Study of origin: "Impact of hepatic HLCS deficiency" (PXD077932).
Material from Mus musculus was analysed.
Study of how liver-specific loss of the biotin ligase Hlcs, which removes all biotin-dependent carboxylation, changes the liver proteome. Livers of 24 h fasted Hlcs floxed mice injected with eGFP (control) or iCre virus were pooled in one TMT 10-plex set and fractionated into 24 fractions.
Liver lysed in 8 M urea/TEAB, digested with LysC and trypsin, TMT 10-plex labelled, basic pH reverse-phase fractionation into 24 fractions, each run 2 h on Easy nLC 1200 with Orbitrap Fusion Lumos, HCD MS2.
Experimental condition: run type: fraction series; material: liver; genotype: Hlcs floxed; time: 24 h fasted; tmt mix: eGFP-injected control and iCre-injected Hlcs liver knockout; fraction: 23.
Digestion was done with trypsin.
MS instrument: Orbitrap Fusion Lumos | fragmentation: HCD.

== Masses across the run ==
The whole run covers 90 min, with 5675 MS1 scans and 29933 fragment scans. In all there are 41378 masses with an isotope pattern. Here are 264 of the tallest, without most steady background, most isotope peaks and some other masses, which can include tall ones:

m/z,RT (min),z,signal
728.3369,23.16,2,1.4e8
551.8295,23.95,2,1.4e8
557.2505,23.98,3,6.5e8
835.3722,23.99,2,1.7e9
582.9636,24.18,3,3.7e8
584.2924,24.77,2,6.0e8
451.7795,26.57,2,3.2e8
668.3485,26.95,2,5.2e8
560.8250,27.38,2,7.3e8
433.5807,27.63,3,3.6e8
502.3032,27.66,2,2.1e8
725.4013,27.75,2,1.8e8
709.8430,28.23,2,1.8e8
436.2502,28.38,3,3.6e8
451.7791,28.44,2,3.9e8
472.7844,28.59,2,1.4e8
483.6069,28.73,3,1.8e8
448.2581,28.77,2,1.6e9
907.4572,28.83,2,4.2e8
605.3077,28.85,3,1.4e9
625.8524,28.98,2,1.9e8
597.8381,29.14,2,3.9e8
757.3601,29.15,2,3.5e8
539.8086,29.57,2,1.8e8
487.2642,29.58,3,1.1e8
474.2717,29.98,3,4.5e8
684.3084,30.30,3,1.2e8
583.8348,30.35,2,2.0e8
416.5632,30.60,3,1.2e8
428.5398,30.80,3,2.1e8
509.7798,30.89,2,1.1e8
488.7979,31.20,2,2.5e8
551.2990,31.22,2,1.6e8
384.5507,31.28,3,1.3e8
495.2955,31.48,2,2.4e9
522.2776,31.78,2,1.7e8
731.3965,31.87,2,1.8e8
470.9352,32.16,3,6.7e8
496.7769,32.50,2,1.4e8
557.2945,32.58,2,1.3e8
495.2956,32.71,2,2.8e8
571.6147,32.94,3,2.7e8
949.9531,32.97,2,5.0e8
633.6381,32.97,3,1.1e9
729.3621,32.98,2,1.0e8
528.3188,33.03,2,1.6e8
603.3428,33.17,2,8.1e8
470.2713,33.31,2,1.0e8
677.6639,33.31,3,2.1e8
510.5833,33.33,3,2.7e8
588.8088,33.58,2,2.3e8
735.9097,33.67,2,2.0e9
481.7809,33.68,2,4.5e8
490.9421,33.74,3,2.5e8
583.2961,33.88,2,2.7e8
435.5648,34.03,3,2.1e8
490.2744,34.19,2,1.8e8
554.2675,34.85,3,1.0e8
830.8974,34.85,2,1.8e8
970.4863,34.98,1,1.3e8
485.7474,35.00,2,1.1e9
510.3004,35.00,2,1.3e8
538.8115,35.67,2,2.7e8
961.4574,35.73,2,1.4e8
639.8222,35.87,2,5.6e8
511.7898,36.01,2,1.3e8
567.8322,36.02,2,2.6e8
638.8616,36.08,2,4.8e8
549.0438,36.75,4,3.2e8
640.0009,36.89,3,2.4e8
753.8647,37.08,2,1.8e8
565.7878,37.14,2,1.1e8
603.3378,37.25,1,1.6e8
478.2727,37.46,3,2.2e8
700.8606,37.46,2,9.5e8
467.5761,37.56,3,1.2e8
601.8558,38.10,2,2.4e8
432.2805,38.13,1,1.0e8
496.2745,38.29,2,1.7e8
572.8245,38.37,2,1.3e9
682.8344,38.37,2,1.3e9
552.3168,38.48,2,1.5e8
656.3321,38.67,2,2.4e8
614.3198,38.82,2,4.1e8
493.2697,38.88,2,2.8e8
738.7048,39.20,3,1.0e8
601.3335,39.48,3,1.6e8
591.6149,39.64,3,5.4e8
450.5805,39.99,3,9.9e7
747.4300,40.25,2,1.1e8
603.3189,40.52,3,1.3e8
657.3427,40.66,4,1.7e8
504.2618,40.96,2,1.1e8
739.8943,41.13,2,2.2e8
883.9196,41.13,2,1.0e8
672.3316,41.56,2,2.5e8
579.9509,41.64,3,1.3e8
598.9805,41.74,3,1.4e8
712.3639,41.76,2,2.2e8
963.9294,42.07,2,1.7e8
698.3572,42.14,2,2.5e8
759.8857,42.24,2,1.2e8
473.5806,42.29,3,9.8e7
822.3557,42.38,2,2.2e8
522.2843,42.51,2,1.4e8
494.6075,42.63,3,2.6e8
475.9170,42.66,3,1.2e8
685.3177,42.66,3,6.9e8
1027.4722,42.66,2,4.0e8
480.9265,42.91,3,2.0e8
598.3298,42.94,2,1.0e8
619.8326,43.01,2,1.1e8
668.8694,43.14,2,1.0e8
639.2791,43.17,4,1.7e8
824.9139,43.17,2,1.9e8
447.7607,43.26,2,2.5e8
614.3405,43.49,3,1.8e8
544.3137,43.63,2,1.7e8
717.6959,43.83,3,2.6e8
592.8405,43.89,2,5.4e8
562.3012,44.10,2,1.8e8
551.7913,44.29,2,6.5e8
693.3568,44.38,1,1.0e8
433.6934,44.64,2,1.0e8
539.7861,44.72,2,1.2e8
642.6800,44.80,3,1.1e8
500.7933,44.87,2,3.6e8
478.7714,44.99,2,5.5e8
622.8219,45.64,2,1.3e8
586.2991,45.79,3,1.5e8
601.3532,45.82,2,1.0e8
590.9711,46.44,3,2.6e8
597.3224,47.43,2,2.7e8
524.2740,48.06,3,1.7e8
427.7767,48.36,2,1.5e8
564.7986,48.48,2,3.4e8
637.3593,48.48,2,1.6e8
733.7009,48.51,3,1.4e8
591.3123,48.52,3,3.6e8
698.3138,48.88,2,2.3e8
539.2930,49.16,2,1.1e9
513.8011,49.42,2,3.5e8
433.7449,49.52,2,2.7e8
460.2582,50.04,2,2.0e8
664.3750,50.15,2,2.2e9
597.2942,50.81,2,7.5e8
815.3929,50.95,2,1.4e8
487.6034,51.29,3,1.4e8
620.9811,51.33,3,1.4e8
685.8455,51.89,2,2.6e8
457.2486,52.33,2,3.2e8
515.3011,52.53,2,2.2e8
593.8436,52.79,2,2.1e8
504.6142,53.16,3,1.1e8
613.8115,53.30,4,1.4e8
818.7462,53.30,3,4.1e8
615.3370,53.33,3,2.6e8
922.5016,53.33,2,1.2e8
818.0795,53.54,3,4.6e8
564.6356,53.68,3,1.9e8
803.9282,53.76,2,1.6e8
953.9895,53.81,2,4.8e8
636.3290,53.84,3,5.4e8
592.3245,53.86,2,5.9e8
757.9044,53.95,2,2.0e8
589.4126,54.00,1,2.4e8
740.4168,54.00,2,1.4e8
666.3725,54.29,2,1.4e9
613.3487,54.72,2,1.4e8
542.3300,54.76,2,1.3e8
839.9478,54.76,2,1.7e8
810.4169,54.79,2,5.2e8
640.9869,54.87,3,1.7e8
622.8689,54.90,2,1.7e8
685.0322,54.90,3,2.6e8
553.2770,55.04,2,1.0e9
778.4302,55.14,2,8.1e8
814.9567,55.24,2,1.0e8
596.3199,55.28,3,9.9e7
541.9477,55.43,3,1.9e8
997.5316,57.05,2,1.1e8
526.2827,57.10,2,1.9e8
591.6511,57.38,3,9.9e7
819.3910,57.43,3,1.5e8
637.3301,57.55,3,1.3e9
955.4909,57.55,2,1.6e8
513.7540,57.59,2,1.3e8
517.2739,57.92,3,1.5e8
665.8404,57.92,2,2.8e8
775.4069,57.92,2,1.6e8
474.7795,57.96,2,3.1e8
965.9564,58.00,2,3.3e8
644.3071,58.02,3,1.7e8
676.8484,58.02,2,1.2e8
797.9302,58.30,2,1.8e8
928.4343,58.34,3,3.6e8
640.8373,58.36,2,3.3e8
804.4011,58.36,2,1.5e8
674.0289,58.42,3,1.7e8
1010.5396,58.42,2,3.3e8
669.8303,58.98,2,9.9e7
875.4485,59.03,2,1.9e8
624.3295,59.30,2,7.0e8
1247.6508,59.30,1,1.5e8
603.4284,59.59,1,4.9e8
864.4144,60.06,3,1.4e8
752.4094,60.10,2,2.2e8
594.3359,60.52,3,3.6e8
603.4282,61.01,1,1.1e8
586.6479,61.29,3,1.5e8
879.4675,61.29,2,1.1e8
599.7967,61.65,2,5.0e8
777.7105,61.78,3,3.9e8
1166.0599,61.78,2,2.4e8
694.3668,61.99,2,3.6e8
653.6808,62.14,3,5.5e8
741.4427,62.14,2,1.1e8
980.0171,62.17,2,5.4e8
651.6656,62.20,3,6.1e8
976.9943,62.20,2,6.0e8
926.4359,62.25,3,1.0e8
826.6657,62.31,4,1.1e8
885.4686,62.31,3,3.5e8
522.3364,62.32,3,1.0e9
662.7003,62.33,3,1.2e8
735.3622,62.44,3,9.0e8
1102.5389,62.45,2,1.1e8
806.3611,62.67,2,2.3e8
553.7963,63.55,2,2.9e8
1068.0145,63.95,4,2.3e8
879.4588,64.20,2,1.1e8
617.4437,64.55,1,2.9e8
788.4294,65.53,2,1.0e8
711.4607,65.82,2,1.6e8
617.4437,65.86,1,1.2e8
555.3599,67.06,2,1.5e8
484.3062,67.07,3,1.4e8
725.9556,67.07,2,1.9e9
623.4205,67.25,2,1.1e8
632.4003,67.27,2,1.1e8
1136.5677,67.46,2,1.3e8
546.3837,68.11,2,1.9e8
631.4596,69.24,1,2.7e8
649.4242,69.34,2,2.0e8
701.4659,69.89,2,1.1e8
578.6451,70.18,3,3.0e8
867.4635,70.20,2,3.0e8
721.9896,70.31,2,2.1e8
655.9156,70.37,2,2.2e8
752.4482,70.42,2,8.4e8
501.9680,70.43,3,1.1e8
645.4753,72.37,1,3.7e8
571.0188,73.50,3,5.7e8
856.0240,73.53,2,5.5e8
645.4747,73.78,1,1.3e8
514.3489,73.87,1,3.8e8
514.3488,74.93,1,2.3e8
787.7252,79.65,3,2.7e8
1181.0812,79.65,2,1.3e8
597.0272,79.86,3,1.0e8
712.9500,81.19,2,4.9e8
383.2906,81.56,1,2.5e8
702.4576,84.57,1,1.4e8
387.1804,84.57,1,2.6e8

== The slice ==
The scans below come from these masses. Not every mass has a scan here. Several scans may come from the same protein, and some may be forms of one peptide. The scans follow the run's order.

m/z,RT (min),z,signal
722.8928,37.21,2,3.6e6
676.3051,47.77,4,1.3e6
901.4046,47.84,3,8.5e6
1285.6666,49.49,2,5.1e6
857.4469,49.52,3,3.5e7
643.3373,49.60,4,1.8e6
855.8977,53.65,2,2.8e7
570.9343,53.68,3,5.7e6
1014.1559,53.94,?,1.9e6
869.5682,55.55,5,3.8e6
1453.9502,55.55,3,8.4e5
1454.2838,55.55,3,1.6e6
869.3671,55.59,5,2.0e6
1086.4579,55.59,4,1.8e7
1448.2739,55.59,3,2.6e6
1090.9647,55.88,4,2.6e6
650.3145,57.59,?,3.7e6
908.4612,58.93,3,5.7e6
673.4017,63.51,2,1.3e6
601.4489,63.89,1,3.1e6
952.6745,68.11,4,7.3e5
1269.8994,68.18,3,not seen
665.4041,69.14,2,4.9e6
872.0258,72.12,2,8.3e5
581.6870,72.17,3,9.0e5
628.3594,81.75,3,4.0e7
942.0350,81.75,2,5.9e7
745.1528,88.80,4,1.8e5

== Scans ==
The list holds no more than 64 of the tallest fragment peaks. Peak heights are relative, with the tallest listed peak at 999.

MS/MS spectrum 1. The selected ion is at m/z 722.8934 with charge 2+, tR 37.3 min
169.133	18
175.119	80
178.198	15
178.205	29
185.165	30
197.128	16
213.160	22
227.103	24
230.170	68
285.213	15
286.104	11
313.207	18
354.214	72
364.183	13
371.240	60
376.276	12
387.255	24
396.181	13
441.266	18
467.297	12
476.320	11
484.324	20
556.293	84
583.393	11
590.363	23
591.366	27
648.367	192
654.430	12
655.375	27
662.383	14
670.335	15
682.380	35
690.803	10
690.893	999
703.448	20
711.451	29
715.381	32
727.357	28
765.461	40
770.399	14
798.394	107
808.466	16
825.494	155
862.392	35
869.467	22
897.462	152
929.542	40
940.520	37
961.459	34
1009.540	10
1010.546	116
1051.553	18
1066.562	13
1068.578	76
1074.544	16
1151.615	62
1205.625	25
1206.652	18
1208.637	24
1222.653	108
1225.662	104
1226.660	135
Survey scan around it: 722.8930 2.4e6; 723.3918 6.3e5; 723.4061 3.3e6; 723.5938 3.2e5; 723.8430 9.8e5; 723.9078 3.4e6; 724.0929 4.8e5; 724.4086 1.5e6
First choice: [TMT6plex]-M[Oxidation]QDNGAVIPVR (confident)
Interpreted peaks:
175.12	y1 +R
371.24	y3 +PV
484.32	y4 +I
583.39	y5 +V
654.43	y6 +A
711.45	y7 +G
825.49	y8 +N
940.52	y9 +D
1068.58	y10 +Q
862.39	b6
961.46	b7 +V
1074.54	b8 +I
354.21	y3-NH3
467.30	y4-NH3
808.47	y8-NH3
1051.55	y10-NH3
441.27	b2-CH4SO
556.29	b3-CH4SO
670.34	b4-CH4SO
727.36	b5-CH4SO
798.39	b6-CH4SO
897.46	b7-CH4SO
1010.55	b8-CH4SO
690.89	parent-CH4SO²⁺
230.17	whole tag

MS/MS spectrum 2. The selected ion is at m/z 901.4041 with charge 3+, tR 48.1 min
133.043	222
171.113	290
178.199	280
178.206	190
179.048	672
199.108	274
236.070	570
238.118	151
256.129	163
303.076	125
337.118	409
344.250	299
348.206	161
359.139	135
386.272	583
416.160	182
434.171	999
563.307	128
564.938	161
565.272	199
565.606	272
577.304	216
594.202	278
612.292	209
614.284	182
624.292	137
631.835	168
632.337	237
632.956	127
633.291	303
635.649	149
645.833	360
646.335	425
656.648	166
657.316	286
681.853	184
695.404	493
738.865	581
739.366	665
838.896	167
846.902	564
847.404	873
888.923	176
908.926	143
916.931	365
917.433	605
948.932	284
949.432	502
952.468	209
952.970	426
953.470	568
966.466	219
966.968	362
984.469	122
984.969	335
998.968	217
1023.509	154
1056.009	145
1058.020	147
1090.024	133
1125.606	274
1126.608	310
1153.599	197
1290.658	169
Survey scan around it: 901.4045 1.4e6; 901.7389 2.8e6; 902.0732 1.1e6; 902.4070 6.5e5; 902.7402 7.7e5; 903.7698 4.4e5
First choice: [TMT6plex]-RPPDAGGC[Carbamidomethyl]LHADTDM[Oxidation]GVLC[Carbamidomethyl]PTGC[Carbamidomethyl] (confident)
Interpreted peaks:
179.05	y1 +C[Carbamidomethyl]
236.07	y2 +G
337.12	y3 +T
434.17	y4 +P
594.20	y5 +C[Carbamidomethyl]
386.27	b1 +[TMT6plex]-R
695.40	b4 +PPD
348.21	b4²⁺
1153.60	b9
577.30	b9²⁺
1290.66	b10 +H
645.83	b10²⁺
738.87	b12²⁺ +AD
846.90	b14²⁺ +TD
948.93	b16²⁺ +M[Oxidation]G
416.16	y4-H2O
1125.61	a9
238.12	int PTG-H2O
256.13	int PTG
359.14	int C[Carbamidomethyl]PT
133.04	imm C(cam)
646.34	b10²⁺ 13C
739.37	b12²⁺ 13C
847.40	b14²⁺ 13C
949.43	b16²⁺ 13C
1126.61	a9 13C

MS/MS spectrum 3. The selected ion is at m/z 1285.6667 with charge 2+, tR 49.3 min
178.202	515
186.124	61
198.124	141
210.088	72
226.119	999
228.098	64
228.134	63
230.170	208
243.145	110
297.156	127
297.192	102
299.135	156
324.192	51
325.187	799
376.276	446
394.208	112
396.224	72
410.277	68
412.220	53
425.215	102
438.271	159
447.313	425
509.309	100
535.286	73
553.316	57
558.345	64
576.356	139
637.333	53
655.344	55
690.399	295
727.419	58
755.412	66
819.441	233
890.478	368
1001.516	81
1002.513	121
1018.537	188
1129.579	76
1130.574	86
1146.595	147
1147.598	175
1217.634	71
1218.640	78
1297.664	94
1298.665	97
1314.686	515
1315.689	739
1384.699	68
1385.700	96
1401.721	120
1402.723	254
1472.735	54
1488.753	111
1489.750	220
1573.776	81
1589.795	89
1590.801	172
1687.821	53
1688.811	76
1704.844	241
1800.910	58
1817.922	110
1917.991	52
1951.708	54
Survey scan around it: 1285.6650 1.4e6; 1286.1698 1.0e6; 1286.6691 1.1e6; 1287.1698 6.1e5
First choice: LGSTAPQVLNTSSPAQQAENEAK[TMT6plex] (confident)
Interpreted peaks:
376.28	y1 +K[TMT6plex]
447.31	y2 +A
576.36	y3 +E
690.40	y4 +N
819.44	y5 +E
890.48	y6 +A
1018.54	y7 +Q
1146.60	y8 +Q
1217.63	y9 +A
1314.69	y10 +P
1401.72	y11 +S
1488.75	y12 +S
1589.80	y13 +T
655.34	b7
558.35	y3-H2O
1001.52	y7-NH3
1129.58	y8-NH3
1297.66	y10-NH3
1384.70	y11-NH3
412.22	b5-H2O
637.33	b7-H2O
297.16	int APQ
325.19	int PQV
396.22	int APQV
425.22	int PAQQ
438.27	int PQVL
230.17	whole tag
1130.57	y8-NH3 13C
1147.60	y8 13C
1218.64	y9 13C
1298.67	y10-NH3 13C
1315.69	y10 13C
1385.70	y11-NH3 13C

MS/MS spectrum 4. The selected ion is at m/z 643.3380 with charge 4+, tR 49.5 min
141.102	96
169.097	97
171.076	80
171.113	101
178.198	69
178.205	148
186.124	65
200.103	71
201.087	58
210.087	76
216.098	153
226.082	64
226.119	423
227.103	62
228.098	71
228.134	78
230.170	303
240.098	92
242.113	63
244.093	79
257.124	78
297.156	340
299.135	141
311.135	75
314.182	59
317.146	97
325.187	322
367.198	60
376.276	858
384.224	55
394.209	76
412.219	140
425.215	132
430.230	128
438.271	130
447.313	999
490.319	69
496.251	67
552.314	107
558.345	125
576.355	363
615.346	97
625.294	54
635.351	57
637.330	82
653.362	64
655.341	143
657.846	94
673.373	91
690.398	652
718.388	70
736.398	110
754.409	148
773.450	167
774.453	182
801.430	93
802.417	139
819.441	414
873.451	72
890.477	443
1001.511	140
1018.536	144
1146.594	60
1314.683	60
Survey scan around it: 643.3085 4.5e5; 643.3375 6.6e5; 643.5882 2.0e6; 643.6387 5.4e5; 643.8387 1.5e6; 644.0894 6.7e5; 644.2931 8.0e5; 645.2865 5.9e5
The same neutral mass as scan 3, at another charge and at about the same time. Shared peaks include scan 3's y2, y3, y4, y5, y6, y7, y8 and y10.
First choice: LGSTAPQVLNTSSPAQQAENEAK[TMT6plex] (confident)
Interpreted peaks:
376.28	y1 +K[TMT6plex]
447.31	y2 +A
576.36	y3 +E
690.40	y4 +N
819.44	y5 +E
890.48	y6 +A
1018.54	y7 +Q
1146.59	y8 +Q
1314.68	y10 +PA
657.85	y10²⁺
171.11	b2 +LG
430.23	b5 +STA
655.34	b7 +PQ
754.41	b8 +V
558.35	y3-H2O
673.37	y4-NH3
801.43	y5-H2O
802.42	y5-NH3
873.45	y6-NH3
1001.51	y7-NH3
412.22	b5-H2O
637.33	b7-H2O
736.40	b8-H2O
141.10	int AP-CO
169.10	int AP
200.10	int AQ
201.09	int AE
216.10	int NT
226.08	int EN-H2O
226.12	int PQ
228.13	int QV
244.09	int EN
257.12	int QQ
297.16	int APQ
317.15	int GSTA
325.19	int PQV
425.22	int PAQQ
438.27	int PQVL
496.25	int PAQQA
552.31	int PQVLN
625.29	int PAQQAE
653.36	int PQVLNT
230.17	whole tag

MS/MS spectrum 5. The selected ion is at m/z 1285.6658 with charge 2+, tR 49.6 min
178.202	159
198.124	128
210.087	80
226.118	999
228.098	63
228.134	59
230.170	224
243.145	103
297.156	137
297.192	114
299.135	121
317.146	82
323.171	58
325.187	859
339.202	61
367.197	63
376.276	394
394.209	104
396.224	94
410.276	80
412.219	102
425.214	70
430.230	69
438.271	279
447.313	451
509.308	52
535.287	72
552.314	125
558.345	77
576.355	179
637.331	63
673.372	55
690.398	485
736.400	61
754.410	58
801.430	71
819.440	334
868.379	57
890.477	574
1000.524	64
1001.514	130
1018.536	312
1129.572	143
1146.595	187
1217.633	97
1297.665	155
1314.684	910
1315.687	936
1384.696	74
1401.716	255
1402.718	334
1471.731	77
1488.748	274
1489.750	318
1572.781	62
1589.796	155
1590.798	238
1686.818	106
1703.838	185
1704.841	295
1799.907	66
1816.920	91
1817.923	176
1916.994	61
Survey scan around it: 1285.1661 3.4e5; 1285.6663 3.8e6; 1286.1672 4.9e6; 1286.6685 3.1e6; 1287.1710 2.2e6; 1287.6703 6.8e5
Same precursor as scan 3 and at about the same time. The peaks in common include scan 3's y6, y7, y8, y9, y10, y11, y12 and y13.
First choice: LGSTAPQVLNTSSPAQQAENEAK[TMT6plex] (confident)
Interpreted peaks:
376.28	y1 +K[TMT6plex]
447.31	y2 +A
576.36	y3 +E
690.40	y4 +N
819.44	y5 +E
890.48	y6 +A
1018.54	y7 +Q
1146.60	y8 +Q
1217.63	y9 +A
1314.68	y10 +P
1401.72	y11 +S
1488.75	y12 +S
1589.80	y13 +T
1703.84	y14 +N
1816.92	y15 +L
430.23	b5
754.41	b8 +PQV
558.35	y3-H2O
673.37	y4-NH3
801.43	y5-H2O
1000.52	y7-H2O
1001.51	y7-NH3
1129.57	y8-NH3
1297.67	y10-NH3
1384.70	y11-NH3
1471.73	y12-NH3
1572.78	y13-NH3
1686.82	y14-NH3
1799.91	y15-NH3
412.22	b5-H2O
637.33	b7-H2O
736.40	b8-H2O
198.12	int PQ-CO
226.12	int PQ
228.13	int QV
297.16	int APQ
317.15	int GSTA
325.19	int PQV
396.22	int APQV
425.21	int PAQQ
438.27	int PQVL
552.31	int PQVLN
230.17	whole tag
1315.69	y10 13C
1402.72	y11 13C
1489.75	y12 13C
1590.80	y13 13C
1704.84	y14 13C
1817.92	y15 13C

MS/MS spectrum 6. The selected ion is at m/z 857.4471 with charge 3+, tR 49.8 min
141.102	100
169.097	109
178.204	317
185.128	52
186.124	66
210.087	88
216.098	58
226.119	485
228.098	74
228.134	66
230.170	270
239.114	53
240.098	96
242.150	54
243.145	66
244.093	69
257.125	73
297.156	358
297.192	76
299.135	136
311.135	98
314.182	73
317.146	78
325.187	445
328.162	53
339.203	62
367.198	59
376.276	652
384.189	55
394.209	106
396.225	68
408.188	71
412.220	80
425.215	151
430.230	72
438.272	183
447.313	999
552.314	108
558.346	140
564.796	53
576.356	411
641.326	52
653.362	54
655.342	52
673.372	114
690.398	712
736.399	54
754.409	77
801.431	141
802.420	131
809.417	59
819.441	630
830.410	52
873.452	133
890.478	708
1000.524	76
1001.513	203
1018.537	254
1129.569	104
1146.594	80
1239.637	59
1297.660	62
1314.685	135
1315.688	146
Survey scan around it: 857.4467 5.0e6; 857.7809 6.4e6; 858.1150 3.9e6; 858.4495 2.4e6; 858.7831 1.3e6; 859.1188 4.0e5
The same neutral mass as scan 3, at another charge and at about the same time. Shared peaks include that scan's y2, y3, y4, y5, y6, y7, y8 and y10.
First choice: LGSTAPQVLNTSSPAQQAENEAK[TMT6plex] (confident)
Interpreted peaks:
376.28	y1 +K[TMT6plex]
447.31	y2 +A
576.36	y3 +E
690.40	y4 +N
819.44	y5 +E
890.48	y6 +A
1018.54	y7 +Q
1146.59	y8 +Q
1314.69	y10 +PA
430.23	b5
655.34	b7 +PQ
754.41	b8 +V
558.35	y3-H2O
673.37	y4-NH3
801.43	y5-H2O
802.42	y5-NH3
873.45	y6-NH3
1000.52	y7-H2O
1001.51	y7-NH3
1129.57	y8-NH3
564.80	y8-H2O²⁺
1297.66	y10-NH3
412.22	b5-H2O
736.40	b8-H2O
141.10	int AP-CO
169.10	int AP
216.10	int NT
226.12	int PQ
228.13	int QV
244.09	int EN
257.13	int QQ
297.16	int APQ
317.15	int GSTA
325.19	int PQV
328.16	int AQQ
384.19	int SPAQ
396.23	int APQV
425.22	int PAQQ
438.27	int PQVL
552.31	int PQVLN
653.36	int PQVLNT
230.17	whole tag
1315.69	y10 13C

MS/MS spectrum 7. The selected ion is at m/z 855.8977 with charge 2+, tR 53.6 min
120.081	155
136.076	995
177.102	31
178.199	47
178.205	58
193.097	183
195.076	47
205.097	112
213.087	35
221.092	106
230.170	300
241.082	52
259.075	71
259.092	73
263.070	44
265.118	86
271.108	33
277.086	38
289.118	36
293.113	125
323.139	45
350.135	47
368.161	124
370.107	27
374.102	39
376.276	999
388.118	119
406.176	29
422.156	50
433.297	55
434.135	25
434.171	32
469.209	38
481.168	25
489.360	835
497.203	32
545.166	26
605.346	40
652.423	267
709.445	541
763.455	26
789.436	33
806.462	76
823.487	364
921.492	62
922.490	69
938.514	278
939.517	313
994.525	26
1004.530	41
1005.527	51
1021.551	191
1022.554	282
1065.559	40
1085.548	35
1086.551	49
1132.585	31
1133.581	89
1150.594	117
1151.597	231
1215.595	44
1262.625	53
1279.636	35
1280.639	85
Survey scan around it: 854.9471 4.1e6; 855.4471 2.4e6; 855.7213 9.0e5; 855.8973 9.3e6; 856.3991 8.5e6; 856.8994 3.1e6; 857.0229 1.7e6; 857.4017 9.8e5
First choice: FGYEEM[Oxidation]DNGYLK[TMT6plex] (confident)
Interpreted peaks:
376.28	y1 +K[TMT6plex]
489.36	y2 +L
652.42	y3 +Y
709.45	y4 +G
823.49	y5 +N
938.51	y6 +D
1085.55	y7 +M[Oxidation]
205.10	b2 +FG
368.16	b3 +Y
497.20	b4 +E
806.46	y5-NH3
921.49	y6-NH3
1021.55	y7-CH4SO
1150.59	y8-CH4SO
1279.64	y9-CH4SO
177.10	a2
469.21	a4
193.10	int GY-CO
221.09	int GY
241.08	int EE-H2O
259.08	int EM[Oxidation]-H2O
259.09	int EE
263.07	int M[Oxidation]D
265.12	int YE-CO
277.09	int EM[Oxidation]
293.11	int YE
350.14	int GYE
422.16	int YEE
434.14	int M[Oxidation]DNG
120.08	imm F
136.08	imm Y
230.17	whole tag
922.49	y6-NH3 13C
939.52	y6 13C

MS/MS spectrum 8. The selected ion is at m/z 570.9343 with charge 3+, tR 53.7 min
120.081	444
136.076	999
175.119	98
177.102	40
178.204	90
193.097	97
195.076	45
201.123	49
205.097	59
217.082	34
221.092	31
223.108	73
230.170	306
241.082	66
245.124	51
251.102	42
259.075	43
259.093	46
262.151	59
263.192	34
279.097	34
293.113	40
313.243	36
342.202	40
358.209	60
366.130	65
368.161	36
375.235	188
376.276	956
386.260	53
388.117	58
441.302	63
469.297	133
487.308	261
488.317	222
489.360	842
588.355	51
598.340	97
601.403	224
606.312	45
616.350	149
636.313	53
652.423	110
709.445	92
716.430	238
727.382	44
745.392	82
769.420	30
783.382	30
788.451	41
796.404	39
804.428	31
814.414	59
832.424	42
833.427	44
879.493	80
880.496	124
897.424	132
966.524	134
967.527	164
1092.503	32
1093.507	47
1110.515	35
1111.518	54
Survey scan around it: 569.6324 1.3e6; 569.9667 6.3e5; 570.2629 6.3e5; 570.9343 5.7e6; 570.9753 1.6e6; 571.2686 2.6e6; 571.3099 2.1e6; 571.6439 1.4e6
Same neutral mass as scan 7, in a different charge state and at about the same time. Recurring here: that scan's b2, b3, y1, y2, y3 and y4.
First choice: FGYEEM[Oxidation]DNGYLK[TMT6plex] (confident)
Interpreted peaks:
376.28	y1 +K[TMT6plex]
489.36	y2 +L
652.42	y3 +Y
709.45	y4 +G
205.10	b2 +FG
368.16	b3 +Y
177.10	a2
193.10	int GY-CO
221.09	int GY
241.08	int EE-H2O
259.09	int EE
293.11	int YE
120.08	imm F
136.08	imm Y
230.17	whole tag

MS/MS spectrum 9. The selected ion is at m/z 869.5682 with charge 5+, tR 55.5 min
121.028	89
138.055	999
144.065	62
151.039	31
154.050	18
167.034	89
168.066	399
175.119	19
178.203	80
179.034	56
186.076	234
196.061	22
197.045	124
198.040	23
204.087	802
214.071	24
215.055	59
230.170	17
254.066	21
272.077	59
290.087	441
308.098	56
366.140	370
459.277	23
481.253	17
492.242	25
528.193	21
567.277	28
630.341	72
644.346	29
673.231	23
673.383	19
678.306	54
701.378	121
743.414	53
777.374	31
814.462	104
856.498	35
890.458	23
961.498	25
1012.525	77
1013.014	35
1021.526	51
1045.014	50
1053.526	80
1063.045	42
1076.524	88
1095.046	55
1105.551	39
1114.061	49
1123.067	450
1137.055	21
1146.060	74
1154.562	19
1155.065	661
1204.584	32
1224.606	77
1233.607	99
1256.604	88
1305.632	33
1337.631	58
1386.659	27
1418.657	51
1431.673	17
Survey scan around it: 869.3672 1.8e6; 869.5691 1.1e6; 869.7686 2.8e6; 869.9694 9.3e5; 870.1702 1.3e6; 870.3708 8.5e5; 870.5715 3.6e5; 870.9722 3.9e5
First choice: [TMT6plex]-GTAGNALM[Oxidation]DGASQLVGEN[Glycan:HexNAc4Hex5NeuGc2]R with an M+1 precursor (probable)
Interpreted peaks:
175.12	y1 +R
459.28	b3 +[TMT6plex]-GTA
630.34	b5 +GN
701.38	b6 +A
814.46	b7 +L
961.50	b8 +M[Oxidation]
1076.52	b9 +D
1204.58	b11 +GA
1012.53	y10-H2O
673.38	a6
138.06	oxonium HexNAc fragment
144.07	oxonium HexNAc fragment
168.07	oxonium HexNAc-2H2O
186.08	oxonium HexNAc-H2O
204.09	oxonium HexNAc
290.09	oxonium NeuGc-H2O
308.10	oxonium NeuGc
366.14	oxonium HexHexNAc
528.19	oxonium Hex2HexNAc
1053.53	Y0²⁺
1155.07	Y1²⁺
1256.60	Y2²⁺
1337.63	Y3²⁺
1418.66	Y4²⁺
230.17	whole tag

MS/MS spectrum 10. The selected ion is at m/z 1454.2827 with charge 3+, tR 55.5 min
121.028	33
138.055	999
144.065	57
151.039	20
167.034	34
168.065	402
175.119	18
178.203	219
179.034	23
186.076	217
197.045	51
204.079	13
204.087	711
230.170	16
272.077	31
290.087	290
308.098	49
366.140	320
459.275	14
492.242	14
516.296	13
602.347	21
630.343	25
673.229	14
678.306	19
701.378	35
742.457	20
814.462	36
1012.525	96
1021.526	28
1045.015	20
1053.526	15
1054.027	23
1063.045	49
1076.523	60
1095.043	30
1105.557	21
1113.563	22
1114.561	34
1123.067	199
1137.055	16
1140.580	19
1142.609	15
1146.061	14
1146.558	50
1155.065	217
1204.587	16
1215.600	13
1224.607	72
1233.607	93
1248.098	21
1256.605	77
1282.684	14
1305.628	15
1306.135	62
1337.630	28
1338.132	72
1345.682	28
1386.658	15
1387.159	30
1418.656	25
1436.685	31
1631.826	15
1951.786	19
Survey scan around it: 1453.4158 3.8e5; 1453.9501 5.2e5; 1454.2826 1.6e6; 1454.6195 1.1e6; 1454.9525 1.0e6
First choice: [TMT6plex]-GTAGNALM[Oxidation]DGASQLVGEN[Glycan:HexNAc4Hex7NeuGc1]R with an M+1 precursor (probable)
Interpreted peaks:
175.12	y1 +R
459.28	b3 +[TMT6plex]-GTA
516.30	b4 +G
630.34	b5 +N
701.38	b6 +A
814.46	b7 +L
1076.52	b9 +M[Oxidation]D
1204.59	b11 +GA
1631.83	b15
1012.53	y10-H2O
1140.58	b11-CH4SO
602.35	a5
138.06	oxonium HexNAc fragment
144.07	oxonium HexNAc fragment
168.07	oxonium HexNAc-2H2O
186.08	oxonium HexNAc-H2O
204.09	oxonium HexNAc
290.09	oxonium NeuGc-H2O
308.10	oxonium NeuGc
366.14	oxonium HexHexNAc
1053.53	Y0²⁺
1155.07	Y1²⁺
1256.61	Y2²⁺
1337.63	Y3²⁺
1418.66	Y4²⁺
230.17	whole tag
1054.03	Y0²⁺ 13C
1338.13	Y3²⁺ 13C

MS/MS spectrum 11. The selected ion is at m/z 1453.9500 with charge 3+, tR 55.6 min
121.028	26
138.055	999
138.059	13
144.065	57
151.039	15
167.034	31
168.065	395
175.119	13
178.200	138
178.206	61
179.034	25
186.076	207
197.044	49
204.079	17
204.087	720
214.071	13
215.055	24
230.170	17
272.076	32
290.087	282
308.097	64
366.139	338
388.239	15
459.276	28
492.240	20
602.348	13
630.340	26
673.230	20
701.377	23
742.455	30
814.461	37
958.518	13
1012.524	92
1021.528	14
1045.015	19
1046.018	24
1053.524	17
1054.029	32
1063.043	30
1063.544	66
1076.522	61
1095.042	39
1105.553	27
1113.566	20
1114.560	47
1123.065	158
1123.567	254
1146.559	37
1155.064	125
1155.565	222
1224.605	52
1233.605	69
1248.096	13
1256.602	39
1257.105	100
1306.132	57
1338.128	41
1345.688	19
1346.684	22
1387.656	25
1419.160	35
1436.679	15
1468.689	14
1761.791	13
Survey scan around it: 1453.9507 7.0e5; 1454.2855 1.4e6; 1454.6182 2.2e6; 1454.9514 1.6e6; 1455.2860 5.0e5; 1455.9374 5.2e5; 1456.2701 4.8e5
First choice: [TMT6plex]-GTAGNALM[Oxidation]DGASQLVGEN[Glycan:HexNAc4Hex7NeuGc1]R (probable)
Interpreted peaks:
175.12	y1 +R
388.24	b2 +[TMT6plex]-GT
459.28	b3 +A
630.34	b5 +GN
701.38	b6 +A
814.46	b7 +L
1076.52	b9 +M[Oxidation]D
1012.52	y10-H2O
1387.66	y13-H2O
602.35	a5
138.06	oxonium HexNAc fragment
144.07	oxonium HexNAc fragment
168.07	oxonium HexNAc-2H2O
186.08	oxonium HexNAc-H2O
204.09	oxonium HexNAc
290.09	oxonium NeuGc-H2O
308.10	oxonium NeuGc
366.14	oxonium HexHexNAc
1053.52	Y0²⁺
1155.06	Y1²⁺
1256.60	Y2²⁺
230.17	whole tag
1054.03	Y0²⁺ 13C
1155.57	Y1²⁺ 13C
1257.11	Y2²⁺ 13C

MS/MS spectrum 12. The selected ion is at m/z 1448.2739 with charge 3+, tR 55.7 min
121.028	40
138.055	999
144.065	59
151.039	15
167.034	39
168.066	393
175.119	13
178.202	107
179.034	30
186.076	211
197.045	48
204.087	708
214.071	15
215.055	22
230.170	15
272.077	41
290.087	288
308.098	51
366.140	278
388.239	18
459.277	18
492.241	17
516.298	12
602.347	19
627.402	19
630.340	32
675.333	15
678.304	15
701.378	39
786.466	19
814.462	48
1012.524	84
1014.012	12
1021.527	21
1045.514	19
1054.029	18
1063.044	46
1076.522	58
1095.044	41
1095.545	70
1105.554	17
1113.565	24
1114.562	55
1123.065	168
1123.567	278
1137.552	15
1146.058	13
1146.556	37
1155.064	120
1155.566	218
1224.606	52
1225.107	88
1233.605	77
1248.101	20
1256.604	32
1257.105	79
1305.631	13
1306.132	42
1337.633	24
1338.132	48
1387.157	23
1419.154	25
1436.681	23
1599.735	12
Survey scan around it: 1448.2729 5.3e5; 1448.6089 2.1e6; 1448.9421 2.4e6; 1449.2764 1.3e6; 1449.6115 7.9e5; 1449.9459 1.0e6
First choice: [TMT6plex]-GTAGNALM[Oxidation]DGASQLVGEN[Glycan:HexNAc4Hex5NeuGc2]R (probable)
Interpreted peaks:
175.12	y1 +R
388.24	b2 +[TMT6plex]-GT
459.28	b3 +A
516.30	b4 +G
630.34	b5 +N
701.38	b6 +A
814.46	b7 +L
1076.52	b9 +M[Oxidation]D
1012.52	y10-H2O
602.35	a5
786.47	a7
138.06	oxonium HexNAc fragment
144.07	oxonium HexNAc fragment
168.07	oxonium HexNAc-2H2O
186.08	oxonium HexNAc-H2O
204.09	oxonium HexNAc
290.09	oxonium NeuGc-H2O
308.10	oxonium NeuGc
366.14	oxonium HexHexNAc
1155.06	Y1²⁺
1256.60	Y2²⁺
1337.63	Y3²⁺
230.17	whole tag
1155.57	Y1²⁺ 13C
1257.11	Y2²⁺ 13C
1338.13	Y3²⁺ 13C

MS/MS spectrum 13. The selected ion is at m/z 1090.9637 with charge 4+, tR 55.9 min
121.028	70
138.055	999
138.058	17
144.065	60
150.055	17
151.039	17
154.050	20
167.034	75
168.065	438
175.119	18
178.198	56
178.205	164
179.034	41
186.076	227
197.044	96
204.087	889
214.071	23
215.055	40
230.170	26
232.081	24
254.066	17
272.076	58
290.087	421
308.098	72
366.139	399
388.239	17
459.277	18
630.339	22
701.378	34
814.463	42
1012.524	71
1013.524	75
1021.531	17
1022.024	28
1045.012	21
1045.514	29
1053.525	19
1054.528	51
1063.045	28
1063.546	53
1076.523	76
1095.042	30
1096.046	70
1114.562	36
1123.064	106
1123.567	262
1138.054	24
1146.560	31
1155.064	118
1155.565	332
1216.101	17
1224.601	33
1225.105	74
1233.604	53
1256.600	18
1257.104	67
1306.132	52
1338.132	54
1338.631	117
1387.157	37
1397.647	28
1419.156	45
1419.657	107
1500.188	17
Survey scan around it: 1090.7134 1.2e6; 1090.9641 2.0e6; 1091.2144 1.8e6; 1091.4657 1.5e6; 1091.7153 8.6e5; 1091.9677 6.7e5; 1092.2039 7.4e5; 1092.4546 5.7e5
First choice: [TMT6plex]-GTAGNALM[Oxidation]DGASQLVGEN[Glycan:HexNAc4Hex7NeuGc1]R with an M+1 precursor (probable)
Interpreted peaks:
175.12	y1 +R
388.24	b2 +[TMT6plex]-GT
459.28	b3 +A
630.34	b5 +GN
701.38	b6 +A
814.46	b7 +L
1076.52	b9 +M[Oxidation]D
1012.52	y10-H2O
138.06	oxonium HexNAc fragment
144.07	oxonium HexNAc fragment
168.07	oxonium HexNAc-2H2O
186.08	oxonium HexNAc-H2O
204.09	oxonium HexNAc
290.09	oxonium NeuGc-H2O
308.10	oxonium NeuGc
366.14	oxonium HexHexNAc
1053.53	Y0²⁺
1155.06	Y1²⁺
1256.60	Y2²⁺
230.17	whole tag
1013.52	y10-H2O 13C
1155.57	Y1²⁺ 13C
1257.10	Y2²⁺ 13C

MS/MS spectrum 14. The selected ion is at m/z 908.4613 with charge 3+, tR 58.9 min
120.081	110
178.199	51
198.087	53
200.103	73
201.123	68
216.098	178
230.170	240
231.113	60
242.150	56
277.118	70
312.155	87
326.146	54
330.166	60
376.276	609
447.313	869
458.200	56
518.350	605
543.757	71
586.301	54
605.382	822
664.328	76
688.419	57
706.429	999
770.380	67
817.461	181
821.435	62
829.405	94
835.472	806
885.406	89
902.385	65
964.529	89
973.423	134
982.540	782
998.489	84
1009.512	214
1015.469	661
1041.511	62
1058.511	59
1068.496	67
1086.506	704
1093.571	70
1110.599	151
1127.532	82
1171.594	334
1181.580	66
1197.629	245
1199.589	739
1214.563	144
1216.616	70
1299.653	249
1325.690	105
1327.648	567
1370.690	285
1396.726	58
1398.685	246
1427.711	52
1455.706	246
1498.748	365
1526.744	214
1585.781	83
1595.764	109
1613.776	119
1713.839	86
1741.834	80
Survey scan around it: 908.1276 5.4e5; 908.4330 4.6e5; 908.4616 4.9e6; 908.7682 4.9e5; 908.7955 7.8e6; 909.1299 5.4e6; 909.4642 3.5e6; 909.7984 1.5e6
First choice: LSELDDRADALQAGASQFETSAAK[TMT6plex] (confident)
Interpreted peaks:
376.28	y1 +K[TMT6plex]
447.31	y2 +A
518.35	y3 +A
605.38	y4 +S
706.43	y5 +T
835.47	y6 +E
982.54	y7 +F
1110.60	y8 +Q
1197.63	y9 +S
1325.69	y11 +GA
1396.73	y12 +A
201.12	b2 +LS
330.17	b3 +E
829.41	b7
1015.47	b9 +AD
1086.51	b10 +A
543.76	b10²⁺
1199.59	b11 +L
1327.65	b12 +Q
664.33	b12²⁺
1398.69	b13 +A
1455.71	b14 +G
1526.74	b15 +A
1613.78	b16 +S
1741.83	b17 +Q
688.42	y5-H2O
817.46	y6-H2O
964.53	y7-H2O
1093.57	y8-NH3
312.16	b3-H2O
1068.50	b10-H2O
1181.58	b11-H2O
1595.76	b16-H2O
1058.51	a10
1171.59	a11
1299.65	a12
1370.69	a13
1427.71	a14
1498.75	a15
1585.78	a16
1713.84	a17
198.09	int SQ-H2O
200.10	int QA
216.10	int SQ
242.15	int LQ
277.12	int FE
458.20	int DDRA
120.08	imm F
230.17	whole tag

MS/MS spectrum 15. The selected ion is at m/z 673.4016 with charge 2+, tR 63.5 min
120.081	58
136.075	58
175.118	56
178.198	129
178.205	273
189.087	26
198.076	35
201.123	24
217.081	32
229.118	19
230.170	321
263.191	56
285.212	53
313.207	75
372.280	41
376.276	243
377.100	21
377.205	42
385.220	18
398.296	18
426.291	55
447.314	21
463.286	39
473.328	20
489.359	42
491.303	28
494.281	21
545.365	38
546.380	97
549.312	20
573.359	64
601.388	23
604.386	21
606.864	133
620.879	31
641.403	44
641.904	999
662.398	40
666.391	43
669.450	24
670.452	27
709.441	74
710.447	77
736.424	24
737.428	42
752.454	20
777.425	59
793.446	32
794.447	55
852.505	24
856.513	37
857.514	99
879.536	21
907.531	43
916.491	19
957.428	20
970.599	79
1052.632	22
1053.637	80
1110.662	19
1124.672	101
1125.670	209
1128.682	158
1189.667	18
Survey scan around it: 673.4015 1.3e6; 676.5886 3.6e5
First choice: [TMT6plex]-M[Oxidation]LFYGLK[TMT6plex] (probable)
Interpreted peaks:
376.28	y1 +K[TMT6plex]
489.36	y2 +L
546.38	y3 +G
709.44	y4 +Y
856.51	y5 +F
377.21	b1 +[TMT6plex]-M[Oxidation]
426.29	b2-CH4SO
573.36	b3-CH4SO
736.42	b4-CH4SO
793.45	b5-CH4SO
641.40	parent-CH4SO²⁺
120.08	imm F
136.08	imm Y
230.17	whole tag

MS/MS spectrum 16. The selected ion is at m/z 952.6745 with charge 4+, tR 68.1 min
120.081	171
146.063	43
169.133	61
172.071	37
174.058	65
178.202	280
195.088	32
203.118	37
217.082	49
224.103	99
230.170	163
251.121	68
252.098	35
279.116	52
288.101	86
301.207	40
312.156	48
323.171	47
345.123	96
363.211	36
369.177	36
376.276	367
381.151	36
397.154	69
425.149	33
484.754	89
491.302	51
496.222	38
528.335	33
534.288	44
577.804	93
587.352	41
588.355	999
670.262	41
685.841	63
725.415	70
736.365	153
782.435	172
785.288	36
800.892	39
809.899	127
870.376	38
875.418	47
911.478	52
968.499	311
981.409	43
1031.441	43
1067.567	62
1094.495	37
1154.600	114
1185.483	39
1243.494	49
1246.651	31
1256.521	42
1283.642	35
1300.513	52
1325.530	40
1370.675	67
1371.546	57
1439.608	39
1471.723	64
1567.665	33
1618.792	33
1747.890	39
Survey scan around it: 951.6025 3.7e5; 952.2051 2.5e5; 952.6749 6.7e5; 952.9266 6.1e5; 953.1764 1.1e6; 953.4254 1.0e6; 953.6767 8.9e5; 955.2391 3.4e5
First choice: [Acetyl]-MNGPVDGLC[Carbamidomethyl]DHSLSEEGAFMFTSESVGEGHPDK[TMT6plex] (confident)
Interpreted peaks:
376.28	y1 +K[TMT6plex]
491.30	y2 +D
588.36	y3 +P
725.42	y4 +H
363.21	y4²⁺
782.44	y5 +G
911.48	y6 +E
968.50	y7 +G
484.75	y7²⁺
1067.57	y8 +V
534.29	y8²⁺
1154.60	y9 +S
577.80	y9²⁺
1283.64	y10 +E
1370.68	y11 +S
685.84	y11²⁺
1471.72	y12 +T
736.37	y12²⁺
1618.79	y13 +F
809.90	y13²⁺
875.42	y14²⁺ +M
174.06	b1 +[Acetyl]-M
288.10	b2 +N
345.12	b3 +G
1325.53	b12
800.89	y13-H2O²⁺
425.15	b4-NH3
146.06	a1
172.07	int NG
195.09	int GH
217.08	int SE
251.12	int FM-CO
279.12	int FM
312.16	int PVD
369.18	int GPVD
381.15	int GEGH
120.08	imm F
230.17	whole tag

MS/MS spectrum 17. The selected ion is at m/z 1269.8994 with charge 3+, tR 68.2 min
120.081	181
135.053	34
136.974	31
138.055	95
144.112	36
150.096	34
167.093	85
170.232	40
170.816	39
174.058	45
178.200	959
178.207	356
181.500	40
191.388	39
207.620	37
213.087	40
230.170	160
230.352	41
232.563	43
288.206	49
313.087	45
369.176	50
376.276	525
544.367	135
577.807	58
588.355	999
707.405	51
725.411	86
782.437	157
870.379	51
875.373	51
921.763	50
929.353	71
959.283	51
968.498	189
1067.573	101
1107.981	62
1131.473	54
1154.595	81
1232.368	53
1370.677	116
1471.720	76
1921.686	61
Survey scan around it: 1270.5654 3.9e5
The same neutral mass as scan 16, in a different charge state and at about the same time. Recurring here: scan 16's y4, y5, y7, y8, y9, y9²⁺, y11 and y12.
First choice: [Acetyl]-MNGPVDGLC[Carbamidomethyl]DHSLSEEGAFMFTSESVGEGHPDK[TMT6plex] (probable)
Interpreted peaks:
376.28	y1 +K[TMT6plex]
588.36	y3 +PD
725.41	y4 +H
782.44	y5 +G
968.50	y7 +GE
1067.57	y8 +V
1154.60	y9 +S
577.81	y9²⁺
1370.68	y11 +SE
1471.72	y12 +T
174.06	b1 +[Acetyl]-M
707.41	y4-H2O
213.09	int PD
369.18	int GPVD
120.08	imm F
230.17	whole tag

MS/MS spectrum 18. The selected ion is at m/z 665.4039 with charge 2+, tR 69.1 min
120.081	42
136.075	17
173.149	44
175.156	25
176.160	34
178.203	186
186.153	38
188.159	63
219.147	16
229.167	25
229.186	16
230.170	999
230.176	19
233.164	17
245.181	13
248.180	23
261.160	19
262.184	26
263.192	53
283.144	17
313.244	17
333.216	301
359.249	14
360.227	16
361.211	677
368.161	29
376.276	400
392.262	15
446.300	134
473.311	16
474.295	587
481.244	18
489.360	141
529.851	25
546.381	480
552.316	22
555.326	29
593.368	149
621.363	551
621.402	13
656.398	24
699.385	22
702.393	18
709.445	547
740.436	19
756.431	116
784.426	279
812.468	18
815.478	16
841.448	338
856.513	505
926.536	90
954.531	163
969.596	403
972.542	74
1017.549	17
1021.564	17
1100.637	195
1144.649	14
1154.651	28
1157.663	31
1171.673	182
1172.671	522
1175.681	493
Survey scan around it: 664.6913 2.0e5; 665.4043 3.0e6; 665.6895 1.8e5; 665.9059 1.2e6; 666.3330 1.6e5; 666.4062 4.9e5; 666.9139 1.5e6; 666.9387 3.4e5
Compared with scan 15, the neutral mass is about 16.00 Da lighter. Recurring here: scan 15's y1, y2, y3, y4 and y5. Moved by the same mass: that scan's b1 to 361.21.
First choice: [TMT6plex]-MLFYGLK[TMT6plex] (confident)
Interpreted peaks:
376.28	y1 +K[TMT6plex]
489.36	y2 +L
546.38	y3 +G
709.45	y4 +Y
856.51	y5 +F
969.60	y6 +L
361.21	b1 +[TMT6plex]-M
474.30	b2 +L
621.36	b3 +F
784.43	b4 +Y
841.45	b5 +G
954.53	b6 +L
359.25	y1-NH3
333.22	a1
446.30	a2
593.37	a3
756.43	a4
926.54	a6
656.40	parent-H2O²⁺
233.16	int LF-CO
261.16	int LF
368.16	int FYG
481.24	int LFYG
120.08	imm F
136.08	imm Y
230.17	whole tag

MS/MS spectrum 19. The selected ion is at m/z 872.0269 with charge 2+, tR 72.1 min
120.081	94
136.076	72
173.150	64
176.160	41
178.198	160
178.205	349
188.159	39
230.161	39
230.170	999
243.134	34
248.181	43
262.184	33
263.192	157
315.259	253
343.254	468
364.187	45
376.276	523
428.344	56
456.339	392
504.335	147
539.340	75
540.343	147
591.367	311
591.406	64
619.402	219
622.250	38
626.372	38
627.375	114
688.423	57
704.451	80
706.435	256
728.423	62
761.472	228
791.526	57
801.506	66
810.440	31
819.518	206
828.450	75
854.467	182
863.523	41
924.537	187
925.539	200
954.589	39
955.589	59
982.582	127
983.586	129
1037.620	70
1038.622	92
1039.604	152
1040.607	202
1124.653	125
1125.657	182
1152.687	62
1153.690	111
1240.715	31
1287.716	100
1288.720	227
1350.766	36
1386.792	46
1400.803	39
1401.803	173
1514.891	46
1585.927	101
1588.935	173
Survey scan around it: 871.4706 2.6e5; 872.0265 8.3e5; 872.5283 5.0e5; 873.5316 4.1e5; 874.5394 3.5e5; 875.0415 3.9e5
First choice: [TMT6plex]-LLYSLYGISQK[TMT6plex] (confident)
Interpreted peaks:
376.28	y1 +K[TMT6plex]
504.34	y2 +Q
591.37	y3 +S
704.45	y4 +I
761.47	y5 +G
924.54	y6 +Y
1037.62	y7 +L
1124.65	y8 +S
1287.72	y9 +Y
1400.80	y10 +L
343.25	b1 +[TMT6plex]-L
456.34	b2 +L
619.40	b3 +Y
706.44	b4 +S
819.52	b5 +L
982.58	b6 +Y
1039.60	b7 +G
1152.69	b8 +I
688.42	b4-H2O
801.51	b5-H2O
315.26	a1
428.34	a2
591.41	a3
791.53	a5
954.59	a6
364.19	int LYS
136.08	imm Y
230.17	whole tag
925.54	y6 13C
983.59	b6 13C

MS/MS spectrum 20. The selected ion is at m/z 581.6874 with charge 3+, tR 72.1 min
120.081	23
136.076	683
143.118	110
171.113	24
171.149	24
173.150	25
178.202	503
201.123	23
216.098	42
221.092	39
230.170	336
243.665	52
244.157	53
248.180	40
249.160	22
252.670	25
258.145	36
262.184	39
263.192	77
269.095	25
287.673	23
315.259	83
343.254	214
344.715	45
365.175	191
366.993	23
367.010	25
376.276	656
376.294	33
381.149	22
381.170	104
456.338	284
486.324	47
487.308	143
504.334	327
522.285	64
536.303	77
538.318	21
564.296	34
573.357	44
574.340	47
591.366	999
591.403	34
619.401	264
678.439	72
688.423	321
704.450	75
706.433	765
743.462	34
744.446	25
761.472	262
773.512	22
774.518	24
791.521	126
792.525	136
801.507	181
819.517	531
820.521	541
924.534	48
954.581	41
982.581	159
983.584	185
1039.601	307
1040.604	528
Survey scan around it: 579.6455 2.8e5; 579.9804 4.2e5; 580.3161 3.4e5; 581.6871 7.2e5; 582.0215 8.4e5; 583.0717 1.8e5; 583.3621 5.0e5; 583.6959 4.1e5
The same neutral mass as scan 19, at another charge and at about the same time. Recurring here: scan 19's b6, b7, y1, y2, y3, y4, y5 and y6.
First choice: [TMT6plex]-LLYSLYGISQK[TMT6plex] (confident)
Interpreted peaks:
376.28	y1 +K[TMT6plex]
504.33	y2 +Q
252.67	y2²⁺
591.37	y3 +S
704.45	y4 +I
761.47	y5 +G
924.53	y6 +Y
343.25	b1 +[TMT6plex]-L
456.34	b2 +L
619.40	b3 +Y
706.43	b4 +S
819.52	b5 +L
982.58	b6 +Y
1039.60	b7 +G
486.32	y2-H2O
487.31	y2-NH3
244.16	y2-NH3²⁺
573.36	y3-H2O
574.34	y3-NH3
287.67	y3-NH3²⁺
743.46	y5-H2O
744.45	y5-NH3
688.42	b4-H2O
801.51	b5-H2O
315.26	a1
591.40	a3
678.44	a4
791.52	a5
954.58	a6
143.12	int GI-CO
171.11	int GI
201.12	int SL
216.10	int SQ
221.09	int YG
258.15	int GIS
136.08	imm Y
230.17	whole tag
820.52	b5 13C
983.58	b6 13C

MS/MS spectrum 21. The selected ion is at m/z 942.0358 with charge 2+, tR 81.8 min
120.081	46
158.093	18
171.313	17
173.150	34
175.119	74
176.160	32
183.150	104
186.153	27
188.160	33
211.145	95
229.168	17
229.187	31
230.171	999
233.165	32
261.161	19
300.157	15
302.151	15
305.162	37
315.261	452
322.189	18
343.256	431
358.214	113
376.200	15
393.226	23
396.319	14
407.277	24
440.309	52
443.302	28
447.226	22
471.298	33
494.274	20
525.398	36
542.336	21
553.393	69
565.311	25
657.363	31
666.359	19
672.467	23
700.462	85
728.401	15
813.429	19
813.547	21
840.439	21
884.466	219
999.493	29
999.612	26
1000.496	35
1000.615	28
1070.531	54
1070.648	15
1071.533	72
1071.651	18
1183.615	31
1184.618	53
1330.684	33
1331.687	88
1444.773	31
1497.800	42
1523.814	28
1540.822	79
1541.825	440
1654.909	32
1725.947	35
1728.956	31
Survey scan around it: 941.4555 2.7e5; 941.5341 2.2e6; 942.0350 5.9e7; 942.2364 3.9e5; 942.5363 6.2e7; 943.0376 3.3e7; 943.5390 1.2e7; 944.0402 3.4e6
First choice: [TMT6plex]-LPIFIADAFTATAFR (confident)
Interpreted peaks:
175.12	y1 +R
322.19	y2 +F
393.23	y3 +A
494.27	y4 +T
565.31	y5 +A
666.36	y6 +T
813.43	y7 +F
884.47	y8 +A
999.49	y9 +D
1070.53	y10 +A
1183.62	y11 +I
1330.68	y12 +F
1540.82	y14 +PI
343.26	b1 +[TMT6plex]-L
440.31	b2 +P
553.39	b3 +I
700.46	b4 +F
813.55	b5 +I
999.61	b7 +AD
1070.65	b8 +A
158.09	y1-NH3
305.16	y2-NH3
376.20	y3-NH3
315.26	a1
525.40	a3
672.47	a4
183.15	int PI-CO
211.15	int PI
233.17	int IF-CO
261.16	int IF
300.16	int IAD
358.21	int PIF
447.23	int FIAD
471.30	int PIFI
542.34	int PIFIA
657.36	int PIFIAD
120.08	imm F
230.17	whole tag
1000.50	y9 13C
1000.62	b7 13C
1071.53	y10 13C
1071.65	b8 13C

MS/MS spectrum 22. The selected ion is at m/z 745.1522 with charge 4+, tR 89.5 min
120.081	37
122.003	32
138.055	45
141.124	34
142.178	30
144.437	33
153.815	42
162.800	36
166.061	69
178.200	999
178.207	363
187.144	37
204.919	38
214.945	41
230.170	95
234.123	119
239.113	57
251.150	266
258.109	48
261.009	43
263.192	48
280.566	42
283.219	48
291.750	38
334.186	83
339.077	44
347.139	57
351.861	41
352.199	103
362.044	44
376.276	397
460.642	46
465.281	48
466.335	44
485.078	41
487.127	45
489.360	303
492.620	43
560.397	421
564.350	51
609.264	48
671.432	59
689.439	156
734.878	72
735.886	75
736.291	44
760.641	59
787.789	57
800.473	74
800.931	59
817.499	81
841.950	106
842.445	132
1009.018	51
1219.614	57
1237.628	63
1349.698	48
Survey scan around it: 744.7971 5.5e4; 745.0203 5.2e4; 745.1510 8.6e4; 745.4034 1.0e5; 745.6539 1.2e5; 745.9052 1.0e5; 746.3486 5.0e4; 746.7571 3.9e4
First choice: IHTIVISVQHNEDITLEAM[Oxidation]QEALK[TMT6plex] (probable) or IHTIVISVQH[Oxidation]NEDITLEAMQEALK[TMT6plex] (unlikely)
Same sequence; the site is what is uncertain.
Interpreted peaks for the leading candidate:
376.28	y1 +K[TMT6plex]
489.36	y2 +L
560.40	y3 +A
689.44	y4 +E
817.50	y5 +Q
251.15	b2 +IH
352.20	b3 +T
465.28	b4 +I
564.35	b5 +V
671.43	y4-H2O
800.47	y5-NH3
334.19	b3-H2O
734.88	b13-H2O²⁺
841.95	b15-H2O²⁺
842.45	b15-NH3²⁺
239.11	int HT
258.11	int QE
347.14	int AM[Oxidation]Q
230.17	whole tag

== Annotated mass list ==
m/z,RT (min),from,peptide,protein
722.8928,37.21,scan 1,[TMT6plex]-M[Oxidation]QDNGAVIPVR,Mat1a
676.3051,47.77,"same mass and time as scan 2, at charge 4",[TMT6plex]-RPPDAGGC[Carbamidomethyl]LHADTDM[Oxidation]GVLC[Carbamidomethyl]PTGC[Carbamidomethyl],Fgb
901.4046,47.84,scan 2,[TMT6plex]-RPPDAGGC[Carbamidomethyl]LHADTDM[Oxidation]GVLC[Carbamidomethyl]PTGC[Carbamidomethyl],Fgb
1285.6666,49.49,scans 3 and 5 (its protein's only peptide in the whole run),LGSTAPQVLNTSSPAQQAENEAK[TMT6plex],Nsfl1c (rests on one peptide)
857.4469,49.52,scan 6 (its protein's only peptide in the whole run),LGSTAPQVLNTSSPAQQAENEAK[TMT6plex],Nsfl1c (rests on one peptide)
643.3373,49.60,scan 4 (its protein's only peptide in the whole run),LGSTAPQVLNTSSPAQQAENEAK[TMT6plex],Nsfl1c (rests on one peptide)
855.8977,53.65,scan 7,FGYEEM[Oxidation]DNGYLK[TMT6plex],Acox1
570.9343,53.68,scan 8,FGYEEM[Oxidation]DNGYLK[TMT6plex],Acox1
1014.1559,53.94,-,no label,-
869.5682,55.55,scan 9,[TMT6plex]-GTAGNALM[Oxidation]DGASQLVGEN[Glycan:HexNAc4Hex5NeuGc2]R with an M+1 precursor,Fgb
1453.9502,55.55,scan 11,[TMT6plex]-GTAGNALM[Oxidation]DGASQLVGEN[Glycan:HexNAc4Hex7NeuGc1]R,Fgb
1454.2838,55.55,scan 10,[TMT6plex]-GTAGNALM[Oxidation]DGASQLVGEN[Glycan:HexNAc4Hex7NeuGc1]R with an M+1 precursor,Fgb
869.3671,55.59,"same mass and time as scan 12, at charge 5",[TMT6plex]-GTAGNALM[Oxidation]DGASQLVGEN[Glycan:HexNAc4Hex5NeuGc2]R,Fgb
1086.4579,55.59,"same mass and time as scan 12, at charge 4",[TMT6plex]-GTAGNALM[Oxidation]DGASQLVGEN[Glycan:HexNAc4Hex5NeuGc2]R,Fgb
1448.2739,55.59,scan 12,[TMT6plex]-GTAGNALM[Oxidation]DGASQLVGEN[Glycan:HexNAc4Hex5NeuGc2]R,Fgb
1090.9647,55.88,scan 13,[TMT6plex]-GTAGNALM[Oxidation]DGASQLVGEN[Glycan:HexNAc4Hex7NeuGc1]R with an M+1 precursor,Fgb
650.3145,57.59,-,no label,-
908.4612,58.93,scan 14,LSELDDRADALQAGASQFETSAAK[TMT6plex],Vamp3 (or a close relative)
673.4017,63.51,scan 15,[TMT6plex]-M[Oxidation]LFYGLK[TMT6plex],Slc27a5
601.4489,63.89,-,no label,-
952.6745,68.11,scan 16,[Acetyl]-MNGPVDGLC[Carbamidomethyl]DHSLSEEGAFMFTSESVGEGHPDK[TMT6plex],Mat1a
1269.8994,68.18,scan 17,[Acetyl]-MNGPVDGLC[Carbamidomethyl]DHSLSEEGAFMFTSESVGEGHPDK[TMT6plex],Mat1a
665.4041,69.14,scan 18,[TMT6plex]-MLFYGLK[TMT6plex],Slc27a5
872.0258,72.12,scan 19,[TMT6plex]-LLYSLYGISQK[TMT6plex],Acox1
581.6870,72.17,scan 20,[TMT6plex]-LLYSLYGISQK[TMT6plex],Acox1
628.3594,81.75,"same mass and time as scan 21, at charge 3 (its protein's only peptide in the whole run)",[TMT6plex]-LPIFIADAFTATAFR,Pbld1 (or a close relative) (rests on one peptide)
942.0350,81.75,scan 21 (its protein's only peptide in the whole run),[TMT6plex]-LPIFIADAFTATAFR,Pbld1 (or a close relative) (rests on one peptide)
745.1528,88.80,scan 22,IHTIVISVQHNEDITLEAM[Oxidation]QEALK[TMT6plex] (site uncertain),Mat1a

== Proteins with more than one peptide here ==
- Scans 1, 16, 17 and 22: 3 peptides of S-adenosylmethionine synthase isoform type-1 (Mat1a, Q91X83). These scans cover residues 1-33 and 190-224 of its 396 residues.
- Scans 2, 9, 10, 11, 12 and 13: 2 peptides of Fibrinogen beta chain (Fgb, Q8K0E8). These scans cover residues 78-100 and 367-385 of its 481 residues.
- Scans 7, 8, 19 and 20: 2 peptides of Peroxisomal acyl-coenzyme A oxidase 1 (Acox1, Q9R0H0). These scans cover residues 230-241 and 560-570 of its 661 residues.